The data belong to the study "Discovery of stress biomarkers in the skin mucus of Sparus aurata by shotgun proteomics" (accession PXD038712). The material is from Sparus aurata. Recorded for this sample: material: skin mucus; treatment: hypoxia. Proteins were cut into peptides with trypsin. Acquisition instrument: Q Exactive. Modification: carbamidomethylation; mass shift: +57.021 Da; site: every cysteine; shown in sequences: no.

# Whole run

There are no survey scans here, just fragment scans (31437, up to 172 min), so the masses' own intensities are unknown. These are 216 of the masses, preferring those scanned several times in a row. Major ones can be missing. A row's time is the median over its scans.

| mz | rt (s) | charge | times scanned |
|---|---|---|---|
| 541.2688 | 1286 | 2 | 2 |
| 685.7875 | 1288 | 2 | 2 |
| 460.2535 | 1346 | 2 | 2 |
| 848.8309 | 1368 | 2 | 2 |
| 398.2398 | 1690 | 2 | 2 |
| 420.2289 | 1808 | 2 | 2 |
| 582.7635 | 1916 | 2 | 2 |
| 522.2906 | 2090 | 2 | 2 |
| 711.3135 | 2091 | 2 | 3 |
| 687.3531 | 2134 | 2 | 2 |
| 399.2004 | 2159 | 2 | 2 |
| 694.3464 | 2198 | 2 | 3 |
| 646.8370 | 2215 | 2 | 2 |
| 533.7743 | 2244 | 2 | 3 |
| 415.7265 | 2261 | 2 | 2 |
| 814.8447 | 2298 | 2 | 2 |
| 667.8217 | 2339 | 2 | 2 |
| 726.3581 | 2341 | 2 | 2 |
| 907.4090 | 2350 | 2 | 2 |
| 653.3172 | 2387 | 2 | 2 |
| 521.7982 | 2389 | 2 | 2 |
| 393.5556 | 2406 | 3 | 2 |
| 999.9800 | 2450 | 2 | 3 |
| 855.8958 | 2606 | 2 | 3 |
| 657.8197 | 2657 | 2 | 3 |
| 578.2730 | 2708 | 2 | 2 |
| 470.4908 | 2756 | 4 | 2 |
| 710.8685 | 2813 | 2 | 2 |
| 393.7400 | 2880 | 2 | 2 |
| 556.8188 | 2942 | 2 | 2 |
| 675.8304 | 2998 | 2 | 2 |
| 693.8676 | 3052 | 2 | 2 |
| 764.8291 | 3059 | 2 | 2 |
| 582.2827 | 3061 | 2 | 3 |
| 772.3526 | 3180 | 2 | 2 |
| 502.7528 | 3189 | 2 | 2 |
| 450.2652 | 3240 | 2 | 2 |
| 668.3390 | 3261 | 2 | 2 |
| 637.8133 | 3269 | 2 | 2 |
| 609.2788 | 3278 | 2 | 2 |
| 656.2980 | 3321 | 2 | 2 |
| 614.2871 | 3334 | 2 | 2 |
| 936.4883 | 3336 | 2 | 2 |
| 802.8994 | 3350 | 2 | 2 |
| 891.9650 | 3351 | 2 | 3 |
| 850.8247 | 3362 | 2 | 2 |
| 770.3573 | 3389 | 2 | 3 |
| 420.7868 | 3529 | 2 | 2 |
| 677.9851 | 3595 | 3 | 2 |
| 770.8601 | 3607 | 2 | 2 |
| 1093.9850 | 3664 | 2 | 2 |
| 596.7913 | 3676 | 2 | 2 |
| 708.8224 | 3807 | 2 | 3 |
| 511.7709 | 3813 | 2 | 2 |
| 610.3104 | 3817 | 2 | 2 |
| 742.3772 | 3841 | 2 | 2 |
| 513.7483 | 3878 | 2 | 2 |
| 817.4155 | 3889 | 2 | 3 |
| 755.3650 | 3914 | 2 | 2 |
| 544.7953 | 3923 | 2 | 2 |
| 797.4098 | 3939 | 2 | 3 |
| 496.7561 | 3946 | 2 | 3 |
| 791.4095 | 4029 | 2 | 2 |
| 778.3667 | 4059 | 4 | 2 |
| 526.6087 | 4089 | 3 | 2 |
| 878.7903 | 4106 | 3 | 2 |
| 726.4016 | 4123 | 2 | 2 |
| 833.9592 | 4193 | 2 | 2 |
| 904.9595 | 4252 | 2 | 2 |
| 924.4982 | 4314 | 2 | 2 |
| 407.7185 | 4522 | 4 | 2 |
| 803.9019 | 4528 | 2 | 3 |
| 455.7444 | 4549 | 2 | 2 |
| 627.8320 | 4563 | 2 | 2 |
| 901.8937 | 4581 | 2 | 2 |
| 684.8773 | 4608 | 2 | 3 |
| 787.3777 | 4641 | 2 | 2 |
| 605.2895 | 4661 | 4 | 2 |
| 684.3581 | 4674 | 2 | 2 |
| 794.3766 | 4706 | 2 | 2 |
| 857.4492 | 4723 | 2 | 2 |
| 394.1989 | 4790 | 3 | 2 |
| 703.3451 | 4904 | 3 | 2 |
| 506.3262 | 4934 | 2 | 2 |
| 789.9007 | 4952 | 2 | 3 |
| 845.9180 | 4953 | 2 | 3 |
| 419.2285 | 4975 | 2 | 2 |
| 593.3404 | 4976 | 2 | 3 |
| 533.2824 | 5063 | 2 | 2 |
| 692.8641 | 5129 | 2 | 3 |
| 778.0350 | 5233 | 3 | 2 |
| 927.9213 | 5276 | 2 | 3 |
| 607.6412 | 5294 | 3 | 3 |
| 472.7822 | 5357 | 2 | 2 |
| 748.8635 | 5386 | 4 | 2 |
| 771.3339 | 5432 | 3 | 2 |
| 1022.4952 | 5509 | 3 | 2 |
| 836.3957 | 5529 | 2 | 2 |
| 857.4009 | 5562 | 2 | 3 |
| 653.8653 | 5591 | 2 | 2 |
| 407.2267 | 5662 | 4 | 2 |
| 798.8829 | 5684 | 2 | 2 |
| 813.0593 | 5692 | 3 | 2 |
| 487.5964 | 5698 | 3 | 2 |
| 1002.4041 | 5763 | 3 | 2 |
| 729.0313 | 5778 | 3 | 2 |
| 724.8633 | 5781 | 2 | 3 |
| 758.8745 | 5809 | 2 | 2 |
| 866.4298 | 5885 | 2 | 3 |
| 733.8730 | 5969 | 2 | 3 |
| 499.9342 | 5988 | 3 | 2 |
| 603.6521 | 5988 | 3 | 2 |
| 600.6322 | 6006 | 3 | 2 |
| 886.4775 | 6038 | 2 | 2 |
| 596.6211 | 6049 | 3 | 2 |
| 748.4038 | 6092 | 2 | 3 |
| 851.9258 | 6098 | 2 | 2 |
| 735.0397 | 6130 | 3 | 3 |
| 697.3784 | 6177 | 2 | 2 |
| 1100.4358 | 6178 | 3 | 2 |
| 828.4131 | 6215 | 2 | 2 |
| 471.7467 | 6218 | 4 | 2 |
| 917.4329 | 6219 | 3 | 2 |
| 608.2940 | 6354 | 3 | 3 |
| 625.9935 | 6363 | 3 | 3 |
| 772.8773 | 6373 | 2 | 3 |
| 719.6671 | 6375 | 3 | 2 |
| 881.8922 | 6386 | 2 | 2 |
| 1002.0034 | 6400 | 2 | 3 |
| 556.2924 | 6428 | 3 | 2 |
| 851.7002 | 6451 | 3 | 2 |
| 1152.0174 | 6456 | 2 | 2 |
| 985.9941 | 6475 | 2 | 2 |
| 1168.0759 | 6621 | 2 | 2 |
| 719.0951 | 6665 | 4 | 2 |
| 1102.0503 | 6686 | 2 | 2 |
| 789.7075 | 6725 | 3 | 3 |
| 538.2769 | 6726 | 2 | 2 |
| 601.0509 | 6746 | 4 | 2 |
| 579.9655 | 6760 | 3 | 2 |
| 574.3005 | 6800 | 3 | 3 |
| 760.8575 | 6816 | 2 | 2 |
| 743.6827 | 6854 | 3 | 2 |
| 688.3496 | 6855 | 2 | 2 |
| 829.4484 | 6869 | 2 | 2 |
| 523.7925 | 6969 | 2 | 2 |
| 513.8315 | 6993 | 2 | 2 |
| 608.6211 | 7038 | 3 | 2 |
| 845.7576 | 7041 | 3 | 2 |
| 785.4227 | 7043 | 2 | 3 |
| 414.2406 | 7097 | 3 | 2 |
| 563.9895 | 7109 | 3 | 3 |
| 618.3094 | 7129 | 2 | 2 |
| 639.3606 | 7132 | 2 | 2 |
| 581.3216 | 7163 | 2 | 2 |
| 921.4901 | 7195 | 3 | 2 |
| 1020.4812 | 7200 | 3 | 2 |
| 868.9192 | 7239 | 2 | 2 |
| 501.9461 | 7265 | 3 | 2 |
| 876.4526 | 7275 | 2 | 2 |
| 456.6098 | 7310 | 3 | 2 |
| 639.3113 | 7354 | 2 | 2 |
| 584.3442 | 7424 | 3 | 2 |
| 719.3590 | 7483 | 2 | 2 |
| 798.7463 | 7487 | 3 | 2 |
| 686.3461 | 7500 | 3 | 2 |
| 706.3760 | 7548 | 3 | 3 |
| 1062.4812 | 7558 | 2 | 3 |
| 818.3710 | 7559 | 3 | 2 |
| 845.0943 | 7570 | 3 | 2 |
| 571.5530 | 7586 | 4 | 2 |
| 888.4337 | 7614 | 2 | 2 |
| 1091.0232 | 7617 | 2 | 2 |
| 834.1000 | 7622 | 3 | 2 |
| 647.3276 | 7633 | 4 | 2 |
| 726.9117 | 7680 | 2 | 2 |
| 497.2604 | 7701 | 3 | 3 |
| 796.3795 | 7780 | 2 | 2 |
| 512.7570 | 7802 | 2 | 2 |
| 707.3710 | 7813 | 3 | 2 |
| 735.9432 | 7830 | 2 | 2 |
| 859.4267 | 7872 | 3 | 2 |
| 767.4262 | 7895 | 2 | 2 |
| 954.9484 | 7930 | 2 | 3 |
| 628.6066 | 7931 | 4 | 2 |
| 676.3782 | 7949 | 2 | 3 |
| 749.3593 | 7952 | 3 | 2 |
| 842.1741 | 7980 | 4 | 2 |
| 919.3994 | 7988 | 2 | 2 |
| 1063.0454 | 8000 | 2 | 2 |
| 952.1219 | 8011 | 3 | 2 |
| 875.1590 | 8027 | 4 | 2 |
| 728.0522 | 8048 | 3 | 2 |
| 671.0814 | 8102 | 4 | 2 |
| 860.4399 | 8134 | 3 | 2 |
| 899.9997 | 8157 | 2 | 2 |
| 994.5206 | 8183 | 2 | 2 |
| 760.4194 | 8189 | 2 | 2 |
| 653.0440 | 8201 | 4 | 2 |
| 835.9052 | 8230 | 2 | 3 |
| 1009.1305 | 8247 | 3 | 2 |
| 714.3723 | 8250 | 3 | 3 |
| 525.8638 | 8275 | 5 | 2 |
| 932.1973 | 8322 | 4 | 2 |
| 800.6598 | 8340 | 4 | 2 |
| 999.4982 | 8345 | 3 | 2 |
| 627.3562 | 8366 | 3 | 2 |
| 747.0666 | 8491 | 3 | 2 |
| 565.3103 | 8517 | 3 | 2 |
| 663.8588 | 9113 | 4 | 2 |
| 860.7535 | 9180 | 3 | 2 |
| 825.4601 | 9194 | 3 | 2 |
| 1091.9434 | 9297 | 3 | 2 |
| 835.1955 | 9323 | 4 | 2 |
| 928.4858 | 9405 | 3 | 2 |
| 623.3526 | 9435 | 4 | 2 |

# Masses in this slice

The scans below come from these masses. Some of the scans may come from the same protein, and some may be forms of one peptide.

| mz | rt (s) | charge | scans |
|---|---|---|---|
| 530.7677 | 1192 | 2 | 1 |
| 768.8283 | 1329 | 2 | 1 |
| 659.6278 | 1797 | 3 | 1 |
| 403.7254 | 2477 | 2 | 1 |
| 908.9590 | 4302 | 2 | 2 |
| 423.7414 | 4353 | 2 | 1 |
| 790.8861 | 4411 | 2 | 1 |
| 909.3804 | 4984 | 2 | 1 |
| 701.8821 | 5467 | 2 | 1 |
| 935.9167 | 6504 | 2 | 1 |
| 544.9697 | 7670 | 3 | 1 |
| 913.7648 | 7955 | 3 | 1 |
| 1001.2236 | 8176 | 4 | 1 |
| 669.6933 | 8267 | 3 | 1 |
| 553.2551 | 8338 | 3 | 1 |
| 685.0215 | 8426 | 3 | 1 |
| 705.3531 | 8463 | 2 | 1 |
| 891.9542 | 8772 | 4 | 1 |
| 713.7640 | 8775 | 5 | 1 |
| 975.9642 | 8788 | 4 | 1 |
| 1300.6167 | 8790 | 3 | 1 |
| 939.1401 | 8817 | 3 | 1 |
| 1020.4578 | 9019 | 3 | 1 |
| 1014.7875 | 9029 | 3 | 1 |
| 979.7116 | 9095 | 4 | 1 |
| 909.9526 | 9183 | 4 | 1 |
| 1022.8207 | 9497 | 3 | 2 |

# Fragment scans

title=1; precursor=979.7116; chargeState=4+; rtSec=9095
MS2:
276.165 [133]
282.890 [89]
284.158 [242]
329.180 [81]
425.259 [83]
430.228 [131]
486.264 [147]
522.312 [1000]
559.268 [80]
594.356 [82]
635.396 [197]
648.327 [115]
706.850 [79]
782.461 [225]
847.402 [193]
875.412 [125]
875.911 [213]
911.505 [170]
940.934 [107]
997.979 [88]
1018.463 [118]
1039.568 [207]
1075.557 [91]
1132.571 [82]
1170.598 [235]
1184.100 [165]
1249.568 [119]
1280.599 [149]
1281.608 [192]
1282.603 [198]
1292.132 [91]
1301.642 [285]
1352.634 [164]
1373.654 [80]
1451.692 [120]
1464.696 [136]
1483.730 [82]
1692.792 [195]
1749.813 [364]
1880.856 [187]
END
Ion assignments: [(425.259, "y3"), (522.312, "y4"), (635.396, "y5"), (782.461, "y6"), (911.505, "y7"), (1039.568, "y8"), (430.228, "b4"), (284.158, "b3-H2O"), (329.180, "int(TLN)")]
Sequences that fit: {"STLQNTTTEGMQTTLNTNLMGPM[Oxidation]YMTQEFLPHLR": "25%", "STLQNTTTEGMQTTLNTNLMGPMYM[Oxidation]TQEFLPHLR": "25%", "STLQNTTTEGMQTTLNTNLM[Oxidation]GPMYMTQEFLPHLR": "20%", "STLQNTTTEGM[Oxidation]QTTLNTNLMGPMYMTQEFLPHLR": "15%"}
The fragments leave the site open.
From: a variant or close relative of C-factor-like (LOC115575889, A0A671YWK5)

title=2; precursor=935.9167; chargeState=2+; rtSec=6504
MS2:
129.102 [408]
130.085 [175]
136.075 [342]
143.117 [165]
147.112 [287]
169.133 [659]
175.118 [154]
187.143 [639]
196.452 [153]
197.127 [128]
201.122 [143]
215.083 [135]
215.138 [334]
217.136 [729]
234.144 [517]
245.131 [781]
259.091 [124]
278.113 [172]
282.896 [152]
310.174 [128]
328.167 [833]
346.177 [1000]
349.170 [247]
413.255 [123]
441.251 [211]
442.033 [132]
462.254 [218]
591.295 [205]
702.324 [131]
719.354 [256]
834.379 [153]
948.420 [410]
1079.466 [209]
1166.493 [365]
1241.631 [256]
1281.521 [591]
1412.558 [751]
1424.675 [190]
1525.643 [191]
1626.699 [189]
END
Ion assignments: [(147.112, "y1"), (234.144, "y2"), (349.170, "y3"), (462.254, "y4"), (591.295, "y5"), (719.354, "y6"), (834.379, "y7"), (948.420, "y8"), (1079.466, "y9"), (1166.493, "y10"), (1281.521, "y11"), (1412.558, "y12"), (1525.643, "y13"), (1626.699, "y14"), (245.131, "b2"), (346.177, "b3"), (129.102, "y1-H2O"), (130.085, "y1-NH3"), (702.324, "y6-NH3"), (328.167, "b3-H2O"), (441.251, "b4-H2O"), (217.136, "a2"), (187.143, "int(TI-CO)"), (197.127, "int(TI-H2O)"), (215.138, "int(TI)")]
Sequences that fit: {"LMTIMDSMNDQELDSK": "99%"}
From: Signal recognition particle 54 kDa protein (SRP54, A0A671YK47)

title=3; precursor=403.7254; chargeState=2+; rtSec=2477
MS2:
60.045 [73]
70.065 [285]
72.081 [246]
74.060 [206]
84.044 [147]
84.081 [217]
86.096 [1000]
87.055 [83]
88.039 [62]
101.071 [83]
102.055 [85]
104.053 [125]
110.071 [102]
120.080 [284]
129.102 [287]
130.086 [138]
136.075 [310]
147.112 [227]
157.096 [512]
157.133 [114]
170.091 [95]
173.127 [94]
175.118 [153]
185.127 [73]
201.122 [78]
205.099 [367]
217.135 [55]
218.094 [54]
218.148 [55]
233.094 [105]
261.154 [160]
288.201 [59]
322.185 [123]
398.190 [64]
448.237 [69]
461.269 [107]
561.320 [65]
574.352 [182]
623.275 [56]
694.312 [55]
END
Ion assignments: [(147.112, "y1"), (261.154, "y2"), (461.269, "y4"), (574.352, "y5"), (233.094, "b2"), (129.102, "y1-H2O"), (130.086, "y1-NH3"), (74.060, "a1"), (205.099, "a2"), (60.045, "imm S"), (84.081, "imm K-NH3"), (86.096, "imm L/I"), (87.055, "imm N"), (104.053, "imm M")]
Sequences that fit: {"TMLSLNK": "95%"}
From: Trifunctional enzyme subunit beta, mitochondrial (HADHB, A0A671VLM2)

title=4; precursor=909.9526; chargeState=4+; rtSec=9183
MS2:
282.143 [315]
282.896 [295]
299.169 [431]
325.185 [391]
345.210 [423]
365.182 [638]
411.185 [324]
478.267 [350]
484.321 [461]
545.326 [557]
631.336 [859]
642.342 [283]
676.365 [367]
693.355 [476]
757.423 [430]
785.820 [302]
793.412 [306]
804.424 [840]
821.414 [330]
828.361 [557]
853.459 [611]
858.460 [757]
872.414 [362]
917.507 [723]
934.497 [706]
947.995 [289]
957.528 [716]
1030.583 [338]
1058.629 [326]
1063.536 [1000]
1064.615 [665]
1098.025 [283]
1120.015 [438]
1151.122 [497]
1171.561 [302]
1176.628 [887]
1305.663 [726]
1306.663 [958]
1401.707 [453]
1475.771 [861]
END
Ion assignments: [(345.210, "y3"), (545.326, "y5"), (676.365, "y6"), (804.424, "y7"), (917.507, "y8"), (1030.583, "y9"), (828.361, "b9")]
Sequences that fit: {"GAVDPSDSVPPTDSLLQHWDSTVTTLIQMSITPK": "60%"}
From: INO80 complex subunit E (si:ch73-54f23.2, A0A671YJC8), if the peptide is right

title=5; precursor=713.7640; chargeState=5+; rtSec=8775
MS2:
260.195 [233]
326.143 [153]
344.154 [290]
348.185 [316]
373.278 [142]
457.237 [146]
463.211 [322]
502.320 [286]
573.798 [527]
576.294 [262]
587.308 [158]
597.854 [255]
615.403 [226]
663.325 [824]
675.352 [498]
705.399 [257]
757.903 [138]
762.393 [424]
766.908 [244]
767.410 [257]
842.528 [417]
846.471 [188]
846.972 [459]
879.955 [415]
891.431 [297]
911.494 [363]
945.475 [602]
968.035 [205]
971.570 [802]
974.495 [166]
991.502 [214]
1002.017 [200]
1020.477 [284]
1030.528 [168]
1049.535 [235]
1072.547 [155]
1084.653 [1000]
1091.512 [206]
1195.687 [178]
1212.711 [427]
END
Ion assignments: [(348.185, "y4"), (463.211, "y5"), (576.294, "y6"), (663.325, "y7"), (762.393, "y8"), (891.431, "y9"), (1020.477, "y10"), (1091.512, "y11"), (766.908, "b14^2+"), (879.955, "b16^2+"), (945.475, "b17^2+"), (1002.017, "b18^2+"), (1030.528, "b19^2+"), (757.903, "b14-H2O^2+"), (1072.547, "b20-NH3^2+"), (767.410, "b14^2+ isotope")]
Sequences that fit: {"TLGTKPIAHIDHFTPEMLGTAELAEEVSLDGSGK": "90%"}
From: T-complex protein 1 subunit delta (CCT4, A0A671TEU4)

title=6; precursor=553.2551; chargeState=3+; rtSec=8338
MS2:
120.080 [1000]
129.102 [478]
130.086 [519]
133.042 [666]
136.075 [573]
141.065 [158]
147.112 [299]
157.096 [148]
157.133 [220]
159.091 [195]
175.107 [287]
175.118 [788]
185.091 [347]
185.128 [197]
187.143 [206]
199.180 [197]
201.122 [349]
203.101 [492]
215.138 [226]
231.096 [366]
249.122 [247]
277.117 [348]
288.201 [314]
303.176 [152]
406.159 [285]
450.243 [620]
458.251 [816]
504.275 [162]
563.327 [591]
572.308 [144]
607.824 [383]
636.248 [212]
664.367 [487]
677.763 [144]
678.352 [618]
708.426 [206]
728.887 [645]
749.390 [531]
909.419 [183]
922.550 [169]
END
Ion assignments: [(175.118, "y1"), (303.176, "y2"), (450.243, "y3"), (563.327, "y4"), (678.352, "y5"), (749.390, "y6"), (909.419, "y7"), (231.096, "b2"), (636.248, "b5"), (203.101, "a2"), (406.159, "int(EFE)"), (120.080, "imm F"), (133.042, "imm C(cam)")]
Sequences that fit: {"TEFEELCADLFQR": "99%"}
From: Hypoxia up-regulated protein 1 (HYOU1, A0A671VD86)

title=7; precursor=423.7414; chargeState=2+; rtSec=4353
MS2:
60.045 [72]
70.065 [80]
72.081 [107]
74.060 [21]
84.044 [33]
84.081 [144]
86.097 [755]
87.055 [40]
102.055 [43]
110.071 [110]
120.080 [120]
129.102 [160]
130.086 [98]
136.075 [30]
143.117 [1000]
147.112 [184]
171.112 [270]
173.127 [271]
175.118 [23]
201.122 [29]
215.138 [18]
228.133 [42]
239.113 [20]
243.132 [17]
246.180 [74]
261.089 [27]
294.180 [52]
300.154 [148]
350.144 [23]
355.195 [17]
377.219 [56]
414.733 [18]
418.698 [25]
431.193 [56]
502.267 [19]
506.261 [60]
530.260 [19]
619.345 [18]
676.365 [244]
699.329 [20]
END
Ion assignments: [(147.112, "y1"), (246.180, "y2"), (377.219, "y3"), (506.261, "y4"), (619.345, "y5"), (676.365, "y6"), (171.112, "b2"), (228.133, "b3"), (129.102, "y1-H2O"), (130.086, "y1-NH3"), (143.117, "a2"), (414.733, "precursor-H2O^2+"), (215.138, "int(LE-CO)"), (243.132, "int(LE)"), (261.089, "int(EM)"), (300.154, "int(GLE)"), (431.193, "int(GLEM)"), (72.081, "imm V"), (84.044, "imm E-H2O"), (84.081, "imm K-NH3"), (86.097, "imm L/I"), (102.055, "imm E")]
Sequences that fit: {"GLGLEMVK": "99%"}
From: C-factor-like (LOC115575889, A0A671YWK5)

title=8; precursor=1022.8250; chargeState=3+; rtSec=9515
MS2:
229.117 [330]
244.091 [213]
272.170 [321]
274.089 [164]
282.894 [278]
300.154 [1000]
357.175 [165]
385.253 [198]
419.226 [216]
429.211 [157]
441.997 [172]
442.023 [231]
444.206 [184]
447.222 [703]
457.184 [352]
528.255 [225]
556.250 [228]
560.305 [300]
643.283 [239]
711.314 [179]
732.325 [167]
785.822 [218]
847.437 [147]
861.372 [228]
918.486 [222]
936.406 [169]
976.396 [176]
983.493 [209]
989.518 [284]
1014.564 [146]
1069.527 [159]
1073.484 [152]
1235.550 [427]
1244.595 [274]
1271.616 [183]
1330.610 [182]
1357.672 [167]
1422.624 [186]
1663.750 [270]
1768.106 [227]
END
Ion assignments: [(229.117, "b2"), (300.154, "b3"), (447.222, "b4"), (560.305, "b5"), (1235.550, "b11"), (1663.750, "b14"), (861.372, "y8-NH3"), (429.211, "b4-H2O"), (419.226, "a4"), (357.175, "int(IQD)")]
Sequences that fit: {"DLAFIQDPDGYWIEILSPNNM[Oxidation]VSLMAP via the M+1 peak": "55%"}
From: Lactoylglutathione lyase (GLO1, A0A671U0Q2), if the peptide is right

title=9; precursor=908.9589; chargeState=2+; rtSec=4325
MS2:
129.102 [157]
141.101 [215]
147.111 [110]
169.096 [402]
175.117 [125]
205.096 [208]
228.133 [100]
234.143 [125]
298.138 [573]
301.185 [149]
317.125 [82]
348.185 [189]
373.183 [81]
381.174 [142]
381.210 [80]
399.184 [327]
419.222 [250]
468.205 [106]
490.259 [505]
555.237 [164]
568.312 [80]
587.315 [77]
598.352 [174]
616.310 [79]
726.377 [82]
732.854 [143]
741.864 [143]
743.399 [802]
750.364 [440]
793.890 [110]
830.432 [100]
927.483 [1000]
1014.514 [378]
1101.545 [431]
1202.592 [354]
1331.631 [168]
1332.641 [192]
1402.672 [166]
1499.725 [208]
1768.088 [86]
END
Ion assignments: [(147.111, "y1"), (234.143, "y2"), (348.185, "y3"), (419.222, "y4"), (490.259, "y5"), (743.399, "y8"), (830.432, "y9"), (927.483, "y10"), (1014.514, "y11"), (1101.545, "y12"), (1202.592, "y13"), (1331.631, "y14"), (1402.672, "y15"), (1499.725, "y16"), (750.364, "y16^2+"), (205.096, "b2"), (129.102, "y1-H2O"), (726.377, "y8-NH3"), (141.101, "int(PA-CO)"), (169.096, "int(PA)"), (228.133, "int(GVA)"), (298.138, "int(PAE)"), (399.184, "int(PAET)"), (1332.641, "y14 isotope")]
Sequences that fit: {"FGLPAETSSPSPGVAANSK": "99%"}
From: SAP domain containing ribonucleoprotein (sarnp, A0A671UZE3)

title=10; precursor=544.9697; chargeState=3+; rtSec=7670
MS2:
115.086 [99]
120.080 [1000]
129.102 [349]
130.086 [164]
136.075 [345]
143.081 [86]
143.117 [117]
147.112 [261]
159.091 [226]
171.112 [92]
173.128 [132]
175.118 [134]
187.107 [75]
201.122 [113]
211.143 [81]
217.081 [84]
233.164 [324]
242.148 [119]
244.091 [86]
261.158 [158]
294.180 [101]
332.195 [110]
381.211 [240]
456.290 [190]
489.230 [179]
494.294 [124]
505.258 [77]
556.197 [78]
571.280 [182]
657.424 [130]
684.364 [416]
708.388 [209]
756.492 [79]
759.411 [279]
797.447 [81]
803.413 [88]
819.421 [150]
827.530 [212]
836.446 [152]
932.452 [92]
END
Ion assignments: [(147.112, "y1"), (294.180, "y2"), (381.211, "y3"), (494.294, "y4"), (708.388, "y6"), (836.446, "y7"), (571.280, "b6"), (684.364, "b7"), (797.447, "b8"), (129.102, "y1-H2O"), (130.086, "y1-NH3"), (819.421, "y7-NH3"), (143.117, "int(GL-CO)"), (171.112, "int(GL)"), (173.128, "int(IS-CO)"), (201.122, "int(IS)"), (242.148, "int(LQ)"), (244.091, "int(QD)"), (120.080, "imm F")]
Sequences that fit: {"KAQDAGLLQDVISFK": "99%"}
From: Trifunctional enzyme subunit beta, mitochondrial (HADHB, A0A671VLM2)

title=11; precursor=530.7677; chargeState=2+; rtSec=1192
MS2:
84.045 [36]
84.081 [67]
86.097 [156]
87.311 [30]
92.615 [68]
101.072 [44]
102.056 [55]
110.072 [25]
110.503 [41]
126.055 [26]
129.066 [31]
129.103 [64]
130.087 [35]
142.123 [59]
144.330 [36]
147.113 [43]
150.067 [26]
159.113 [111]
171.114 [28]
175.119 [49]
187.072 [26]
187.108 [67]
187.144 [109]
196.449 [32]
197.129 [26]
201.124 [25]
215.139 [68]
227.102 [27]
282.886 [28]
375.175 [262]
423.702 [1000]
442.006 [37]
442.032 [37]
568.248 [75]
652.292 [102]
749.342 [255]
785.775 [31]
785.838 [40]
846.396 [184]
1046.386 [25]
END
Ion assignments: [(175.119, "y1"), (652.292, "y6"), (749.342, "y7"), (375.175, "y7^2+"), (846.396, "y8"), (423.702, "y8^2+"), (215.139, "b2"), (197.129, "b2-H2O"), (187.144, "a2"), (84.045, "imm E-H2O"), (86.097, "imm L/I"), (102.056, "imm E")]
Sequences that fit: {"ITPPSSSSER": "90%"}
From: SAP domain containing ribonucleoprotein (sarnp, A0A671UZE3)

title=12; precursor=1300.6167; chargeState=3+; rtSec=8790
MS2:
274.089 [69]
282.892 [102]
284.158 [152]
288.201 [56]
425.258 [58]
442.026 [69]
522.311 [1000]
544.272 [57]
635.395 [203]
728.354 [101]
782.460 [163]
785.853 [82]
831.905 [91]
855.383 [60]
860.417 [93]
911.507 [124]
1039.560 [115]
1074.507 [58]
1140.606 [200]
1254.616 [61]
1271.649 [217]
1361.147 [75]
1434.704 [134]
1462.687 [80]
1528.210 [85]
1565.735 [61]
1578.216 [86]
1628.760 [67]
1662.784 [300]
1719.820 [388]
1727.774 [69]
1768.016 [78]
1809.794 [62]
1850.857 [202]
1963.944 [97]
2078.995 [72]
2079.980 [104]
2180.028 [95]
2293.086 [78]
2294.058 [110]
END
Ion assignments: [(288.201, "y2"), (425.258, "y3"), (522.311, "y4"), (635.395, "y5"), (782.460, "y6"), (911.507, "y7"), (1039.560, "y8"), (1140.606, "y9"), (1271.649, "y10"), (1434.704, "y11"), (1565.735, "y12"), (1662.784, "y13"), (831.905, "y13^2+"), (1719.820, "y14"), (860.417, "y14^2+"), (1850.857, "y15"), (1963.944, "y16"), (2293.086, "y19"), (1462.687, "y25^2+"), (544.272, "b5"), (1254.616, "y10-NH3"), (284.158, "b3-H2O"), (728.354, "b7-H2O")]
Sequences that fit: {"STLQNTTTEGMQTTLNTNLMGPMYMTQEFLPHLR": "99%"}
From: a variant or close relative of C-factor-like (LOC115575889, A0A671YWK5)

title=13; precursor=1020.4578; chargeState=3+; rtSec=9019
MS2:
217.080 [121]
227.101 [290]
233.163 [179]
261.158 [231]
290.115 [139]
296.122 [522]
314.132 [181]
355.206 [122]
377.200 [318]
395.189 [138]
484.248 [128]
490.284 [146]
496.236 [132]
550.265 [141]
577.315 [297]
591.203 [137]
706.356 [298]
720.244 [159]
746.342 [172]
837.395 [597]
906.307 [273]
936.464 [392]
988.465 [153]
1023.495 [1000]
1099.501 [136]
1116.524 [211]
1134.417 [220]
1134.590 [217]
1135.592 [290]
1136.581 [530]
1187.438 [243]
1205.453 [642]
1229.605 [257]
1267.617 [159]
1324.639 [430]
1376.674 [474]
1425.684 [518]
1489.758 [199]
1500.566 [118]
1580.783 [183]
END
Ion assignments: [(377.200, "y3"), (490.284, "y4"), (577.315, "y5"), (706.356, "y6"), (837.395, "y7"), (936.464, "y8"), (1023.495, "y9"), (1136.581, "y10"), (1267.617, "y11"), (1324.639, "y12"), (1425.684, "y13"), (217.080, "b2"), (591.203, "b6"), (720.244, "b7"), (906.307, "b9"), (1134.417, "b11"), (1205.453, "b12"), (1187.438, "b12-H2O"), (290.115, "int(TGM)"), (296.122, "int(AP[Oxidation]E-H2O)"), (314.132, "int(AP[Oxidation]E)")]
Sequences that fit: {"TDMGGEEGEIDAP[Oxidation]ESVTGMLSVMESLTEK via the M+1 peak": "95%"}
From: C-factor-like (LOC115575889, A0A671YWK5)

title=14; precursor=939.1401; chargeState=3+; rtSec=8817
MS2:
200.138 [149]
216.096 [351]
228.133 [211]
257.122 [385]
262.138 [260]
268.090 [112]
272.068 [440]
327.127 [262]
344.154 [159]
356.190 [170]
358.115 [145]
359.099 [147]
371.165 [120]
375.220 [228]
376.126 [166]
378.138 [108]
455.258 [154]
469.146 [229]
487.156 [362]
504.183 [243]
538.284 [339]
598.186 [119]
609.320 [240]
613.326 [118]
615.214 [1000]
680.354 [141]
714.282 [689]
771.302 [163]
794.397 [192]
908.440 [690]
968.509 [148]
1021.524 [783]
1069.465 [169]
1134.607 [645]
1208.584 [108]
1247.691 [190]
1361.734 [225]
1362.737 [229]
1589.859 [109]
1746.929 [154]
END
Ion assignments: [(262.138, "y2"), (375.220, "y3"), (538.284, "y4"), (609.320, "y5"), (680.354, "y6"), (794.397, "y7"), (908.440, "y8"), (1021.524, "y9"), (1134.607, "y10"), (1247.691, "y11"), (1361.734, "y12"), (1746.929, "y17"), (272.068, "b2"), (359.099, "b3"), (487.156, "b4"), (615.214, "b5"), (714.282, "b6"), (771.302, "b7"), (1069.465, "b10"), (469.146, "b4-H2O"), (598.186, "b5-NH3"), (200.138, "int(QV-CO)"), (216.096, "int(SQ)"), (228.133, "int(QV)"), (257.122, "int(QQ)"), (344.154, "int(SQQ)"), (356.190, "int(QQV)"), (358.115, "int(CSQ-H2O)"), (371.165, "int(NNAA)"), (376.126, "int(CSQ)"), (455.258, "int(LINN)"), (504.183, "int(CSQQ)"), (1362.737, "y12 isotope")]
Sequences that fit: {"[Gln->pyro-Glu]-QCSQQVGAQVGTGGLNLLINNAAYLDK": "99%"}
From: C-factor-like (LOC115575889, A0A671YWK5)

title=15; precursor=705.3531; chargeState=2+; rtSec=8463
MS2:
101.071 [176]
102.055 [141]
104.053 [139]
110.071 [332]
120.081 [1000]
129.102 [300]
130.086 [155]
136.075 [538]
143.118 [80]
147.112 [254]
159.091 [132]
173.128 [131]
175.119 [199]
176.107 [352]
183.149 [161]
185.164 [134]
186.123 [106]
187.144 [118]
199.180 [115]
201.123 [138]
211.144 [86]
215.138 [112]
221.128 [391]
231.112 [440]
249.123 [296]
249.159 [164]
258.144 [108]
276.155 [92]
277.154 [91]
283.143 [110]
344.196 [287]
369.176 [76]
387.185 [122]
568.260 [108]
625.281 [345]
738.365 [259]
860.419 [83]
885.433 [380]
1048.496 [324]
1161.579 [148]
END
Ion assignments: [(147.112, "y1"), (276.155, "y2"), (568.260, "y4"), (625.281, "y5"), (738.365, "y6"), (885.433, "y7"), (1048.496, "y8"), (1161.579, "y9"), (249.123, "b2"), (129.102, "y1-H2O"), (130.086, "y1-NH3"), (258.144, "y2-H2O"), (387.185, "y3-H2O"), (231.112, "b2-H2O"), (344.196, "b3-H2O"), (221.128, "a2"), (187.144, "int(TL-CO)"), (215.138, "int(TL)"), (249.159, "int(LY-CO)"), (277.154, "int(LY)"), (102.055, "imm E"), (120.081, "imm F"), (136.075, "imm Y")]
Sequences that fit: {"FTLYFLGYEEK": "99%"}
From: Lactoylglutathione lyase (GLO1, A0A671U0Q2)

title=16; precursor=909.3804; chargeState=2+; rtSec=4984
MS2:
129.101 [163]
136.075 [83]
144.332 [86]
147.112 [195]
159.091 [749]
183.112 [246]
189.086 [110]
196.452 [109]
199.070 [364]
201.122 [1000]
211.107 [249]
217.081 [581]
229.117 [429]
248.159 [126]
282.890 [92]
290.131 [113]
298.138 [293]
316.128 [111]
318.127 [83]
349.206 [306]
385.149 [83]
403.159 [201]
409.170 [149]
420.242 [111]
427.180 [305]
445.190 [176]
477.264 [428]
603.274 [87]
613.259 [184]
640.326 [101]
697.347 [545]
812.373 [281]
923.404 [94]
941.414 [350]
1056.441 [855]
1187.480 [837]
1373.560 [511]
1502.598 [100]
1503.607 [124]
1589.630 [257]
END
Ion assignments: [(147.112, "y1"), (248.159, "y2"), (349.206, "y3"), (420.242, "y4"), (477.264, "y5"), (640.326, "y6"), (697.347, "y7"), (812.373, "y8"), (941.414, "y9"), (1056.441, "y10"), (1187.480, "y11"), (1373.560, "y12"), (1502.598, "y13"), (1589.630, "y14"), (229.117, "b2"), (445.190, "b4"), (129.101, "y1-H2O"), (923.404, "y9-H2O"), (211.107, "b2-H2O"), (298.138, "b3-H2O"), (427.180, "b4-H2O"), (613.259, "b5-H2O"), (201.122, "a2"), (189.086, "int(SE-CO)"), (199.070, "int(SE-H2O)"), (217.081, "int(SE)"), (290.131, "int(WM-CO)"), (316.128, "int(EW)"), (318.127, "int(WM)"), (385.149, "int(SEW-H2O)"), (403.159, "int(SEW)"), (136.075, "imm Y"), (159.091, "imm W"), (1503.607, "y13 isotope")]
Sequences that fit: {"EVSEWMDEDGYGATTK": "99%"}
From: Hypoxia up-regulated protein 1 (HYOU1, A0A671VD86)

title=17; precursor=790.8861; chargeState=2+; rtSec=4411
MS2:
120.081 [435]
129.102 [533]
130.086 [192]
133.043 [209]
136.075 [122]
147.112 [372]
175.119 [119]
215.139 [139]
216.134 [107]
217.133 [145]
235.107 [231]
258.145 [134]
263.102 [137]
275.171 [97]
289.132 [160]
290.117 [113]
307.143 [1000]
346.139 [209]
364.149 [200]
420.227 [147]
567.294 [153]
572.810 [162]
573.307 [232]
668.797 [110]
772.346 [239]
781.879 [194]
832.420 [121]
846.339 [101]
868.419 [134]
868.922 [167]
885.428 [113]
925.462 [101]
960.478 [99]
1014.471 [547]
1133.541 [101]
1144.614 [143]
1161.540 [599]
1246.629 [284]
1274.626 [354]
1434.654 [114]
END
Ion assignments: [(147.112, "y1"), (307.143, "y2"), (420.227, "y3"), (567.294, "y4"), (772.346, "b6"), (885.428, "b7"), (1014.471, "b8"), (1161.540, "b9"), (1274.626, "b10"), (1434.654, "b11"), (129.102, "y1-H2O"), (130.086, "y1-NH3"), (289.132, "y2-H2O"), (290.117, "y2-NH3"), (215.139, "a2"), (1133.541, "a9"), (1246.629, "a10"), (781.879, "precursor-H2O^2+"), (120.081, "imm F"), (133.043, "imm C(cam)")]
Sequences that fit: {"EIEREDIEFICK": "99%"}
From: T-complex protein 1 subunit delta (CCT4, A0A671TEU4)

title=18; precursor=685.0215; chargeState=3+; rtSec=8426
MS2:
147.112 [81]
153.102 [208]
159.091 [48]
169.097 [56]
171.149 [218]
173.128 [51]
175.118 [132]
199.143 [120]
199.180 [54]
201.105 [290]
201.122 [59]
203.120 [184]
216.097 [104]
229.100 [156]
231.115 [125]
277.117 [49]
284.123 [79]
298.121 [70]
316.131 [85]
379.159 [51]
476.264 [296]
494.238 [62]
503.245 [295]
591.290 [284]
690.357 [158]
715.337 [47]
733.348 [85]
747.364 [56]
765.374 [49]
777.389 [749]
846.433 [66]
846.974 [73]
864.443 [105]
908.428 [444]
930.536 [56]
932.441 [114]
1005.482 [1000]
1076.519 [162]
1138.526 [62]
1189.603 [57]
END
Ion assignments: [(175.118, "y1"), (476.264, "y4"), (591.290, "y5"), (690.357, "y6"), (777.389, "y7"), (908.428, "y8"), (1005.482, "y9"), (503.245, "y9^2+"), (1076.519, "y10"), (1189.603, "y11"), (199.143, "b2"), (864.443, "b8"), (494.238, "y9-H2O^2+"), (733.348, "b7-H2O"), (846.433, "b8-H2O"), (171.149, "a2"), (169.097, "int(AP)"), (173.128, "int(SL-CO)"), (201.105, "int(PM-CO)"), (201.122, "int(SL)"), (203.120, "int(VM-CO)"), (216.097, "int(SQ)"), (229.100, "int(PM)"), (231.115, "int(VM)"), (298.121, "int(PMS-H2O)"), (316.131, "int(PMS)"), (379.159, "int(SQY)")]
Sequences that fit: {"VVSQYSSLLAPMSVDAVMR": "99%"}
From: T-complex protein 1 subunit delta (CCT4, A0A671TEU4)

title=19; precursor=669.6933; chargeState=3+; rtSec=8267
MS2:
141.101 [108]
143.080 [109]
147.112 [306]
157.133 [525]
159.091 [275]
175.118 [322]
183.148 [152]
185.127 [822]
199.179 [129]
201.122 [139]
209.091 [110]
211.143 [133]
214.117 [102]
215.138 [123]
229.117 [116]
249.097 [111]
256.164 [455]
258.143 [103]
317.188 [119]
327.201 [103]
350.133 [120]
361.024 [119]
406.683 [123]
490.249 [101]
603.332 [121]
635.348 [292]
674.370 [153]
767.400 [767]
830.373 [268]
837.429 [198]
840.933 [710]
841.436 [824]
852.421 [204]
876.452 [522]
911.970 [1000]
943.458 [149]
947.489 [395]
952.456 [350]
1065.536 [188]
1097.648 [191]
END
Ion assignments: [(175.118, "y1"), (635.348, "y5"), (767.400, "y13^2+"), (840.933, "y14^2+"), (876.452, "y15^2+"), (911.970, "y16^2+"), (947.489, "y17^2+"), (185.127, "b2"), (256.164, "b3"), (327.201, "b4"), (157.133, "a2"), (143.080, "int(AA)"), (201.122, "int(VT)"), (214.117, "int(AAA)"), (258.143, "int(GVT)"), (841.436, "y14^2+ isotope")]
Sequences that fit: {"LAAAFGVTRLEQDEFALR": "90%"}
From: Trifunctional enzyme subunit beta, mitochondrial (HADHB, A0A671VLM2)
Likely interfering peptide: QHFTSTQLLDYALDVEK, 3+, precursor 670.00. Ions: y1 147.112, y4 490.249, y5 603.332, y6 674.370, b7 830.373, y7 837.429, b8 943.458, y8 952.456, y9 1065.536

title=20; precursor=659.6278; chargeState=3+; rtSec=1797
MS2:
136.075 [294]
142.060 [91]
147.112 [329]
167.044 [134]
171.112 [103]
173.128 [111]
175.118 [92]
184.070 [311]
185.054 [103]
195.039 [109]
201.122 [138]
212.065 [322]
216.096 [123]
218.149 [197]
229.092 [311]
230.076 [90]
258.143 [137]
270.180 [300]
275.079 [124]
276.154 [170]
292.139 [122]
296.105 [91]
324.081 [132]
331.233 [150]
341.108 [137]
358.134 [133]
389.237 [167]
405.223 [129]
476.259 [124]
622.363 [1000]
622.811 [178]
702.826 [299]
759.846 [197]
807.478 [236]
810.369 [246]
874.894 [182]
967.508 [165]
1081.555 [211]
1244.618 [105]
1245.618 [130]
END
Ion assignments: [(147.112, "y1"), (218.149, "y2"), (331.233, "y3"), (622.363, "y6"), (807.478, "y8"), (967.508, "y9"), (1081.555, "y10"), (1244.618, "y11"), (622.811, "y11^2+"), (702.826, "y12^2+"), (759.846, "y13^2+"), (810.369, "y14^2+"), (874.894, "y15^2+"), (229.092, "b2"), (358.134, "b3"), (201.122, "y2-NH3"), (212.065, "b2-NH3"), (341.108, "b3-NH3"), (216.096, "int(TN)"), (275.079, "int(NC)"), (292.139, "int(PGH)"), (405.223, "int(PGHL)"), (476.259, "int(PGHLA)"), (136.075, "imm Y"), (1245.618, "y11 isotope")]
Sequences that fit: {"NNETNCYNCGKPGHLAK": "99%"}
From: CCHC-type zinc finger, nucleic acid binding protein a (ZCCHC13, A0A671VZK3)

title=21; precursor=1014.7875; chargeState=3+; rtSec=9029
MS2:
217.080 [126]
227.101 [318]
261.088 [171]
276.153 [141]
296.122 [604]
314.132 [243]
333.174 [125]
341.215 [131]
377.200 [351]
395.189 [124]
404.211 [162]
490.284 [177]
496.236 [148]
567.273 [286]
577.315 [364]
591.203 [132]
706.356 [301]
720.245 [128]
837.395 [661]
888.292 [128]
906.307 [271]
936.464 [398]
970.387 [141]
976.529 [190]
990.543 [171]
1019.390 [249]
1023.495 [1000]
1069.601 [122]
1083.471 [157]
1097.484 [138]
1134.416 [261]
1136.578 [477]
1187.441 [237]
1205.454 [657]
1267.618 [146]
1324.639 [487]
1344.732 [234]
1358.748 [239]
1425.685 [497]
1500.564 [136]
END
Ion assignments: [(276.153, "y2"), (377.200, "y3"), (490.284, "y4"), (577.315, "y5"), (706.356, "y6"), (837.395, "y7"), (936.464, "y8"), (1023.495, "y9"), (1136.578, "y10"), (1267.618, "y11"), (1324.639, "y12"), (1425.685, "y13"), (217.080, "b2"), (591.203, "b6"), (720.245, "b7"), (906.307, "b9"), (1019.390, "b10"), (1134.416, "b11"), (1205.454, "b12"), (888.292, "b9-H2O"), (1187.441, "b12-H2O"), (1500.564, "b15-H2O"), (227.101, "int(PE)"), (261.088, "int(ME)"), (296.122, "int(PES-H2O)"), (314.132, "int(PES)")]
Sequences that fit: {"TDMGGEEGEIDAPESVTGMLSVMESLTEK": "99%"}
From: C-factor-like (LOC115575889, A0A671YWK5)

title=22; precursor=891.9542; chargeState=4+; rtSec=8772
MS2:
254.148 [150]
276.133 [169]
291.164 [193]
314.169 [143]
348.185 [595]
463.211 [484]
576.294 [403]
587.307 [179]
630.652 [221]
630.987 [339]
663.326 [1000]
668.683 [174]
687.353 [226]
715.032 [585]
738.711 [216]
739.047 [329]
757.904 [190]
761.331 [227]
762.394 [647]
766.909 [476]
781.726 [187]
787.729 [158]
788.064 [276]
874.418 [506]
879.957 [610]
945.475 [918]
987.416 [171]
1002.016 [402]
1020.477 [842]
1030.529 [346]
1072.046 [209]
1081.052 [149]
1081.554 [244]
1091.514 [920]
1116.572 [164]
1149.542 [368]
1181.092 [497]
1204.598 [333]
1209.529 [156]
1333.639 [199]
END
Same neutral mass as scan 5, at another charge and at about the same time. Recurring here: that scan's b19^2+, y4, y5, y6, y7, y8, y10 and y11.
Ion assignments: [(291.164, "y3"), (348.185, "y4"), (463.211, "y5"), (576.294, "y6"), (663.326, "y7"), (762.394, "y8"), (1020.477, "y10"), (1091.514, "y11"), (1204.598, "y12"), (1333.639, "y13"), (766.909, "b14^2+"), (879.957, "b16^2+"), (945.475, "b17^2+"), (630.652, "b17^3+"), (1002.016, "b18^2+"), (1030.529, "b19^2+"), (687.353, "b19^3+"), (1081.052, "b20^2+"), (1116.572, "b21^2+"), (1181.092, "b22^2+"), (787.729, "b22^3+"), (254.148, "b3-H2O"), (757.904, "b14-H2O^2+"), (1072.046, "b20-H2O^2+"), (314.169, "int(AEL)"), (630.987, "b17^3+ isotope"), (788.064, "b22^3+ isotope"), (1081.554, "b20^2+ isotope")]
Sequences that fit: {"TLGTKPIAHIDHFTPEMLGTAELAEEVSLDGSGK": "90%"}
From: T-complex protein 1 subunit delta (CCT4, A0A671TEU4)

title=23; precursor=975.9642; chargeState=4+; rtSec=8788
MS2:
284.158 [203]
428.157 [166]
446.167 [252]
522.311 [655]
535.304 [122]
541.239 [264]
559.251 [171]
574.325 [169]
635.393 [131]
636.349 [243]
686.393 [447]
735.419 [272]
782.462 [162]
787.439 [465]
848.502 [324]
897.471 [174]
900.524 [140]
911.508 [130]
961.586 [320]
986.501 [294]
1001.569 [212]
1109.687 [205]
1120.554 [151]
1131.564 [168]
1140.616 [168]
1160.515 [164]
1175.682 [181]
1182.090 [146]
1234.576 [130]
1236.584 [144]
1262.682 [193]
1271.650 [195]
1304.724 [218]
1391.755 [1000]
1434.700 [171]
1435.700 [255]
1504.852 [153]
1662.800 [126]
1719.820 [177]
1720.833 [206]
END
Ion assignments: [(522.311, "y4"), (635.393, "y5"), (782.462, "y6"), (911.508, "y7"), (1140.616, "y9"), (1271.650, "y10"), (1434.700, "y11"), (1662.800, "y13"), (1719.820, "y14"), (284.158, "b3-H2O"), (1435.700, "y11 isotope"), (1720.833, "y14 isotope")]
Sequences that fit: {"STLQETTAEGM[Oxidation]QTTLNTNLMGPMYMTQEFLPHLR": "45%", "STLQETTAEGMQTTLNTNLM[Oxidation]GPMYMTQEFLPHLR": "40%"}
The fragments leave the site open.
From: C-factor-like (LOC115575889, A0A671YWK5)

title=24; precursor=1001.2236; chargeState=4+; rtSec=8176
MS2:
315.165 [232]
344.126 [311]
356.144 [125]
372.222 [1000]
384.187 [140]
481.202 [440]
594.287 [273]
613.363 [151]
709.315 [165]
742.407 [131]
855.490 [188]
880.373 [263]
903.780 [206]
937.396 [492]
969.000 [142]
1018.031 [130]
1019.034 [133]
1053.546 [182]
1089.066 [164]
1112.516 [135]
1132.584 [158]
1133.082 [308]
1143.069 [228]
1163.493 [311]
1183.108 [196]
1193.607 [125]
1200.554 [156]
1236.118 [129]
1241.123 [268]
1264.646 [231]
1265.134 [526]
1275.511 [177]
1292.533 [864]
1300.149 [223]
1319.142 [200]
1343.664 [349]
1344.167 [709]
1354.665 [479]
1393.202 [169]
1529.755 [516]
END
Ion assignments: none made
Sequences that fit: unassigned

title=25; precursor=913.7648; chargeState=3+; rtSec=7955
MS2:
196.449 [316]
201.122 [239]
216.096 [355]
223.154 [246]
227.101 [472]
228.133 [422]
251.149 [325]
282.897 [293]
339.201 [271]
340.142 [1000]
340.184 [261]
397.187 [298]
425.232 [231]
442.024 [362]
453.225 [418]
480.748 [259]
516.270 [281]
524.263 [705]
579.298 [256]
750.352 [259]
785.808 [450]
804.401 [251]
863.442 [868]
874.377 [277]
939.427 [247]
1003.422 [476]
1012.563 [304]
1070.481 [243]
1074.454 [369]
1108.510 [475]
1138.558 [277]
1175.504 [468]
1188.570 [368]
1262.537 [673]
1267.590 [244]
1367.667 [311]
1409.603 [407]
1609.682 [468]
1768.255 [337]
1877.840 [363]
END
Ion assignments: [(874.377, "y8"), (1003.422, "y9"), (1074.454, "y10"), (1175.504, "y11"), (1262.537, "y12"), (1409.603, "y13"), (1609.682, "y15"), (1108.510, "y21^2+"), (340.142, "b3"), (453.225, "b4"), (524.263, "b5"), (750.352, "b7"), (863.442, "b8"), (480.748, "b9^2+"), (516.270, "b10^2+"), (216.096, "y4-NH3^2+"), (425.232, "a4"), (223.154, "int(HL-CO)"), (227.101, "int(PE)"), (251.149, "int(HL)"), (339.201, "int(PAVA)"), (340.184, "int(PEL)")]
Sequences that fit: {"MAHLAPELPAVAEFSTAETMGHSADR": "99%"}
From: Trifunctional enzyme subunit beta, mitochondrial (HADHB, A0A671VLM2)

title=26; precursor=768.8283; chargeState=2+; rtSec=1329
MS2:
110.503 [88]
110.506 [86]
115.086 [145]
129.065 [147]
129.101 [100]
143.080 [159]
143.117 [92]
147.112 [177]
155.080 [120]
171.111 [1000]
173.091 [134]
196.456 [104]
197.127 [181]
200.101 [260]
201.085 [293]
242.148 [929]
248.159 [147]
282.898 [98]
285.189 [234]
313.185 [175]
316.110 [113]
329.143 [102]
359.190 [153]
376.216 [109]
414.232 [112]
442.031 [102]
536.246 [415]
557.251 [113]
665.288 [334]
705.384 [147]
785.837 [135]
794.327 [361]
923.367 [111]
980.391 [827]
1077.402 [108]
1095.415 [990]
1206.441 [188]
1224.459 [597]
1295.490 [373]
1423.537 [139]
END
Ion assignments: [(147.112, "y1"), (248.159, "y2"), (376.216, "y3"), (536.246, "y4"), (665.288, "y5"), (794.327, "y6"), (923.367, "y7"), (980.391, "y8"), (1095.415, "y9"), (1224.459, "y10"), (1295.490, "y11"), (171.111, "b2"), (242.148, "b3"), (313.185, "b4"), (557.251, "b6"), (129.101, "y1-H2O"), (359.190, "y3-NH3"), (1077.402, "y9-H2O"), (1206.441, "y10-H2O"), (143.117, "a2"), (285.189, "a4"), (115.086, "int(AA-CO)"), (129.065, "int(GA)"), (143.080, "int(AA)"), (173.091, "int(AE-CO)"), (200.101, "int(GAA)"), (201.085, "int(AE)"), (316.110, "int(AED)"), (329.143, "int(GAAE)")]
Sequences that fit: {"LGAAEDGEEECQTK": "99%"}
From: INO80 complex subunit E (si:ch73-54f23.2, A0A671YJC8)

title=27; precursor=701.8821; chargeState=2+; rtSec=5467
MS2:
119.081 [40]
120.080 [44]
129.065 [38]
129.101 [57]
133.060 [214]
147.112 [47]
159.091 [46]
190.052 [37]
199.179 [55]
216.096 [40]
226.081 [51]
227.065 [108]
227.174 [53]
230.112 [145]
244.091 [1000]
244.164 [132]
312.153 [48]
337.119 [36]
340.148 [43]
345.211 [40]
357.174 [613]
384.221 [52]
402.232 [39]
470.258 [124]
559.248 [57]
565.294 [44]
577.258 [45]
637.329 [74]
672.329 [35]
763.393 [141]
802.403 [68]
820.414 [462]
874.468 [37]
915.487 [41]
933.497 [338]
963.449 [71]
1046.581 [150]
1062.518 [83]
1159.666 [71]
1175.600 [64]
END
Ion assignments: [(147.112, "y1"), (244.164, "y2"), (345.211, "y3"), (402.232, "y4"), (565.294, "y5"), (763.393, "y7"), (820.414, "y8"), (933.497, "y9"), (1046.581, "y10"), (1159.666, "y11"), (244.091, "b2"), (357.174, "b3"), (470.258, "b4"), (129.101, "y1-H2O"), (384.221, "y4-H2O"), (802.403, "y8-H2O"), (915.487, "y9-H2O"), (226.081, "b2-H2O"), (227.065, "b2-NH3"), (340.148, "b3-NH3"), (216.096, "a2"), (199.179, "int(LL-CO)"), (227.174, "int(LL)")]
Sequences that fit: {"DQLLLGPTYGTPK": "99%"}
From: Trifunctional enzyme subunit beta, mitochondrial (HADHB, A0A671VLM2)

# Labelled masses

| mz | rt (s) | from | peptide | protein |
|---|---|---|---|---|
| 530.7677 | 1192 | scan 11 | ITPPSSSSER | sarnp |
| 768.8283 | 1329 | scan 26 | LGAAEDGEEECQTK | si:ch73-54f23.2 |
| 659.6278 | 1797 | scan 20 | NNETNCYNCGKPGHLAK | ZCCHC13 |
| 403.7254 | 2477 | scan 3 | TMLSLNK | HADHB |
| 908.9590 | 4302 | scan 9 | FGLPAETSSPSPGVAANSK | sarnp |
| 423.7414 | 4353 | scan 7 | GLGLEMVK | C-factor-like (A0A671YWK5) |
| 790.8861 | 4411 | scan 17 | EIEREDIEFICK | CCT4 |
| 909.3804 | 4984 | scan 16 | EVSEWMDEDGYGATTK | HYOU1 |
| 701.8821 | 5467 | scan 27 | DQLLLGPTYGTPK | HADHB |
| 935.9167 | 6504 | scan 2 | LMTIMDSMNDQELDSK | SRP54 |
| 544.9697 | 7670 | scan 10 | KAQDAGLLQDVISFK | HADHB |
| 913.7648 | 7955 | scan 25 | MAHLAPELPAVAEFSTAETMGHSADR | HADHB |
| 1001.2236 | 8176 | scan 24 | unlabelled | - |
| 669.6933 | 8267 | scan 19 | LAAAFGVTRLEQDEFALR | HADHB |
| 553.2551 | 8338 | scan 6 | TEFEELCADLFQR | HYOU1 |
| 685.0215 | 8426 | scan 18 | VVSQYSSLLAPMSVDAVMR | CCT4 |
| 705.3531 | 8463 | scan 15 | FTLYFLGYEEK | GLO1 |
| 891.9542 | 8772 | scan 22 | TLGTKPIAHIDHFTPEMLGTAELAEEVSLDGSGK | CCT4 |
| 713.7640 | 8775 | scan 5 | TLGTKPIAHIDHFTPEMLGTAELAEEVSLDGSGK | CCT4 |
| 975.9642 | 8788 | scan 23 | STLQETTAEGM[Oxidation]QTTLNTNLMGPMYMTQEFLPHLR (site uncertain) | C-factor-like (A0A671YWK5) |
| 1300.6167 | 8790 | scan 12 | STLQNTTTEGMQTTLNTNLMGPMYMTQEFLPHLR | a variant or close relative of C-factor-like (A0A671YWK5) |
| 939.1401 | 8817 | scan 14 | [Gln->pyro-Glu]-QCSQQVGAQVGTGGLNLLINNAAYLDK | C-factor-like (A0A671YWK5) |
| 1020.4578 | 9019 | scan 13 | TDMGGEEGEIDAP[Oxidation]ESVTGMLSVMESLTEK via the M+1 peak | C-factor-like (A0A671YWK5) |
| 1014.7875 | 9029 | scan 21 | TDMGGEEGEIDAPESVTGMLSVMESLTEK | C-factor-like (A0A671YWK5) |
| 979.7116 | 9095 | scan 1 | STLQNTTTEGMQTTLNTNLMGPM[Oxidation]YMTQEFLPHLR (site uncertain) | a variant or close relative of C-factor-like (A0A671YWK5) |
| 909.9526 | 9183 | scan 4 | GAVDPSDSVPPTDSLLQHWDSTVTTLIQMSITPK (uncertain) | si:ch73-54f23.2, if the peptide is right |
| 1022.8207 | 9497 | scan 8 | DLAFIQDPDGYWIEILSPNNM[Oxidation]VSLMAP via the M+1 peak (uncertain) | GLO1, if the peptide is right |

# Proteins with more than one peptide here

- Scans 1, 7, 12, 13, 14, 21 and 23: 5 peptides of C-factor-like (LOC115575889, A0A671YWK5) or of its close relatives.
- Scans 3, 10, 19, 25 and 27: 5 peptides of Trifunctional enzyme subunit beta, mitochondrial (HADHB, A0A671VLM2). These scans cover residues 191-197, 213-256, 263-277 and 358-370 of its 483 residues.
- Scans 5, 17, 18 and 22: 3 peptides of T-complex protein 1 subunit delta (CCT4, A0A671TEU4). These scans cover residues 177-195 and 329-374 of its 541 residues.
- Scans 6 and 16: 2 peptides of Hypoxia up-regulated protein 1 (HYOU1, A0A671VD86). These scans cover residues 337-349 and 761-776 of its 989 residues.
- Scans 9 and 11: 2 peptides of SAP domain containing ribonucleoprotein (sarnp, A0A671UZE3). These scans cover residues 92-101 and 126-144 of its 214 residues.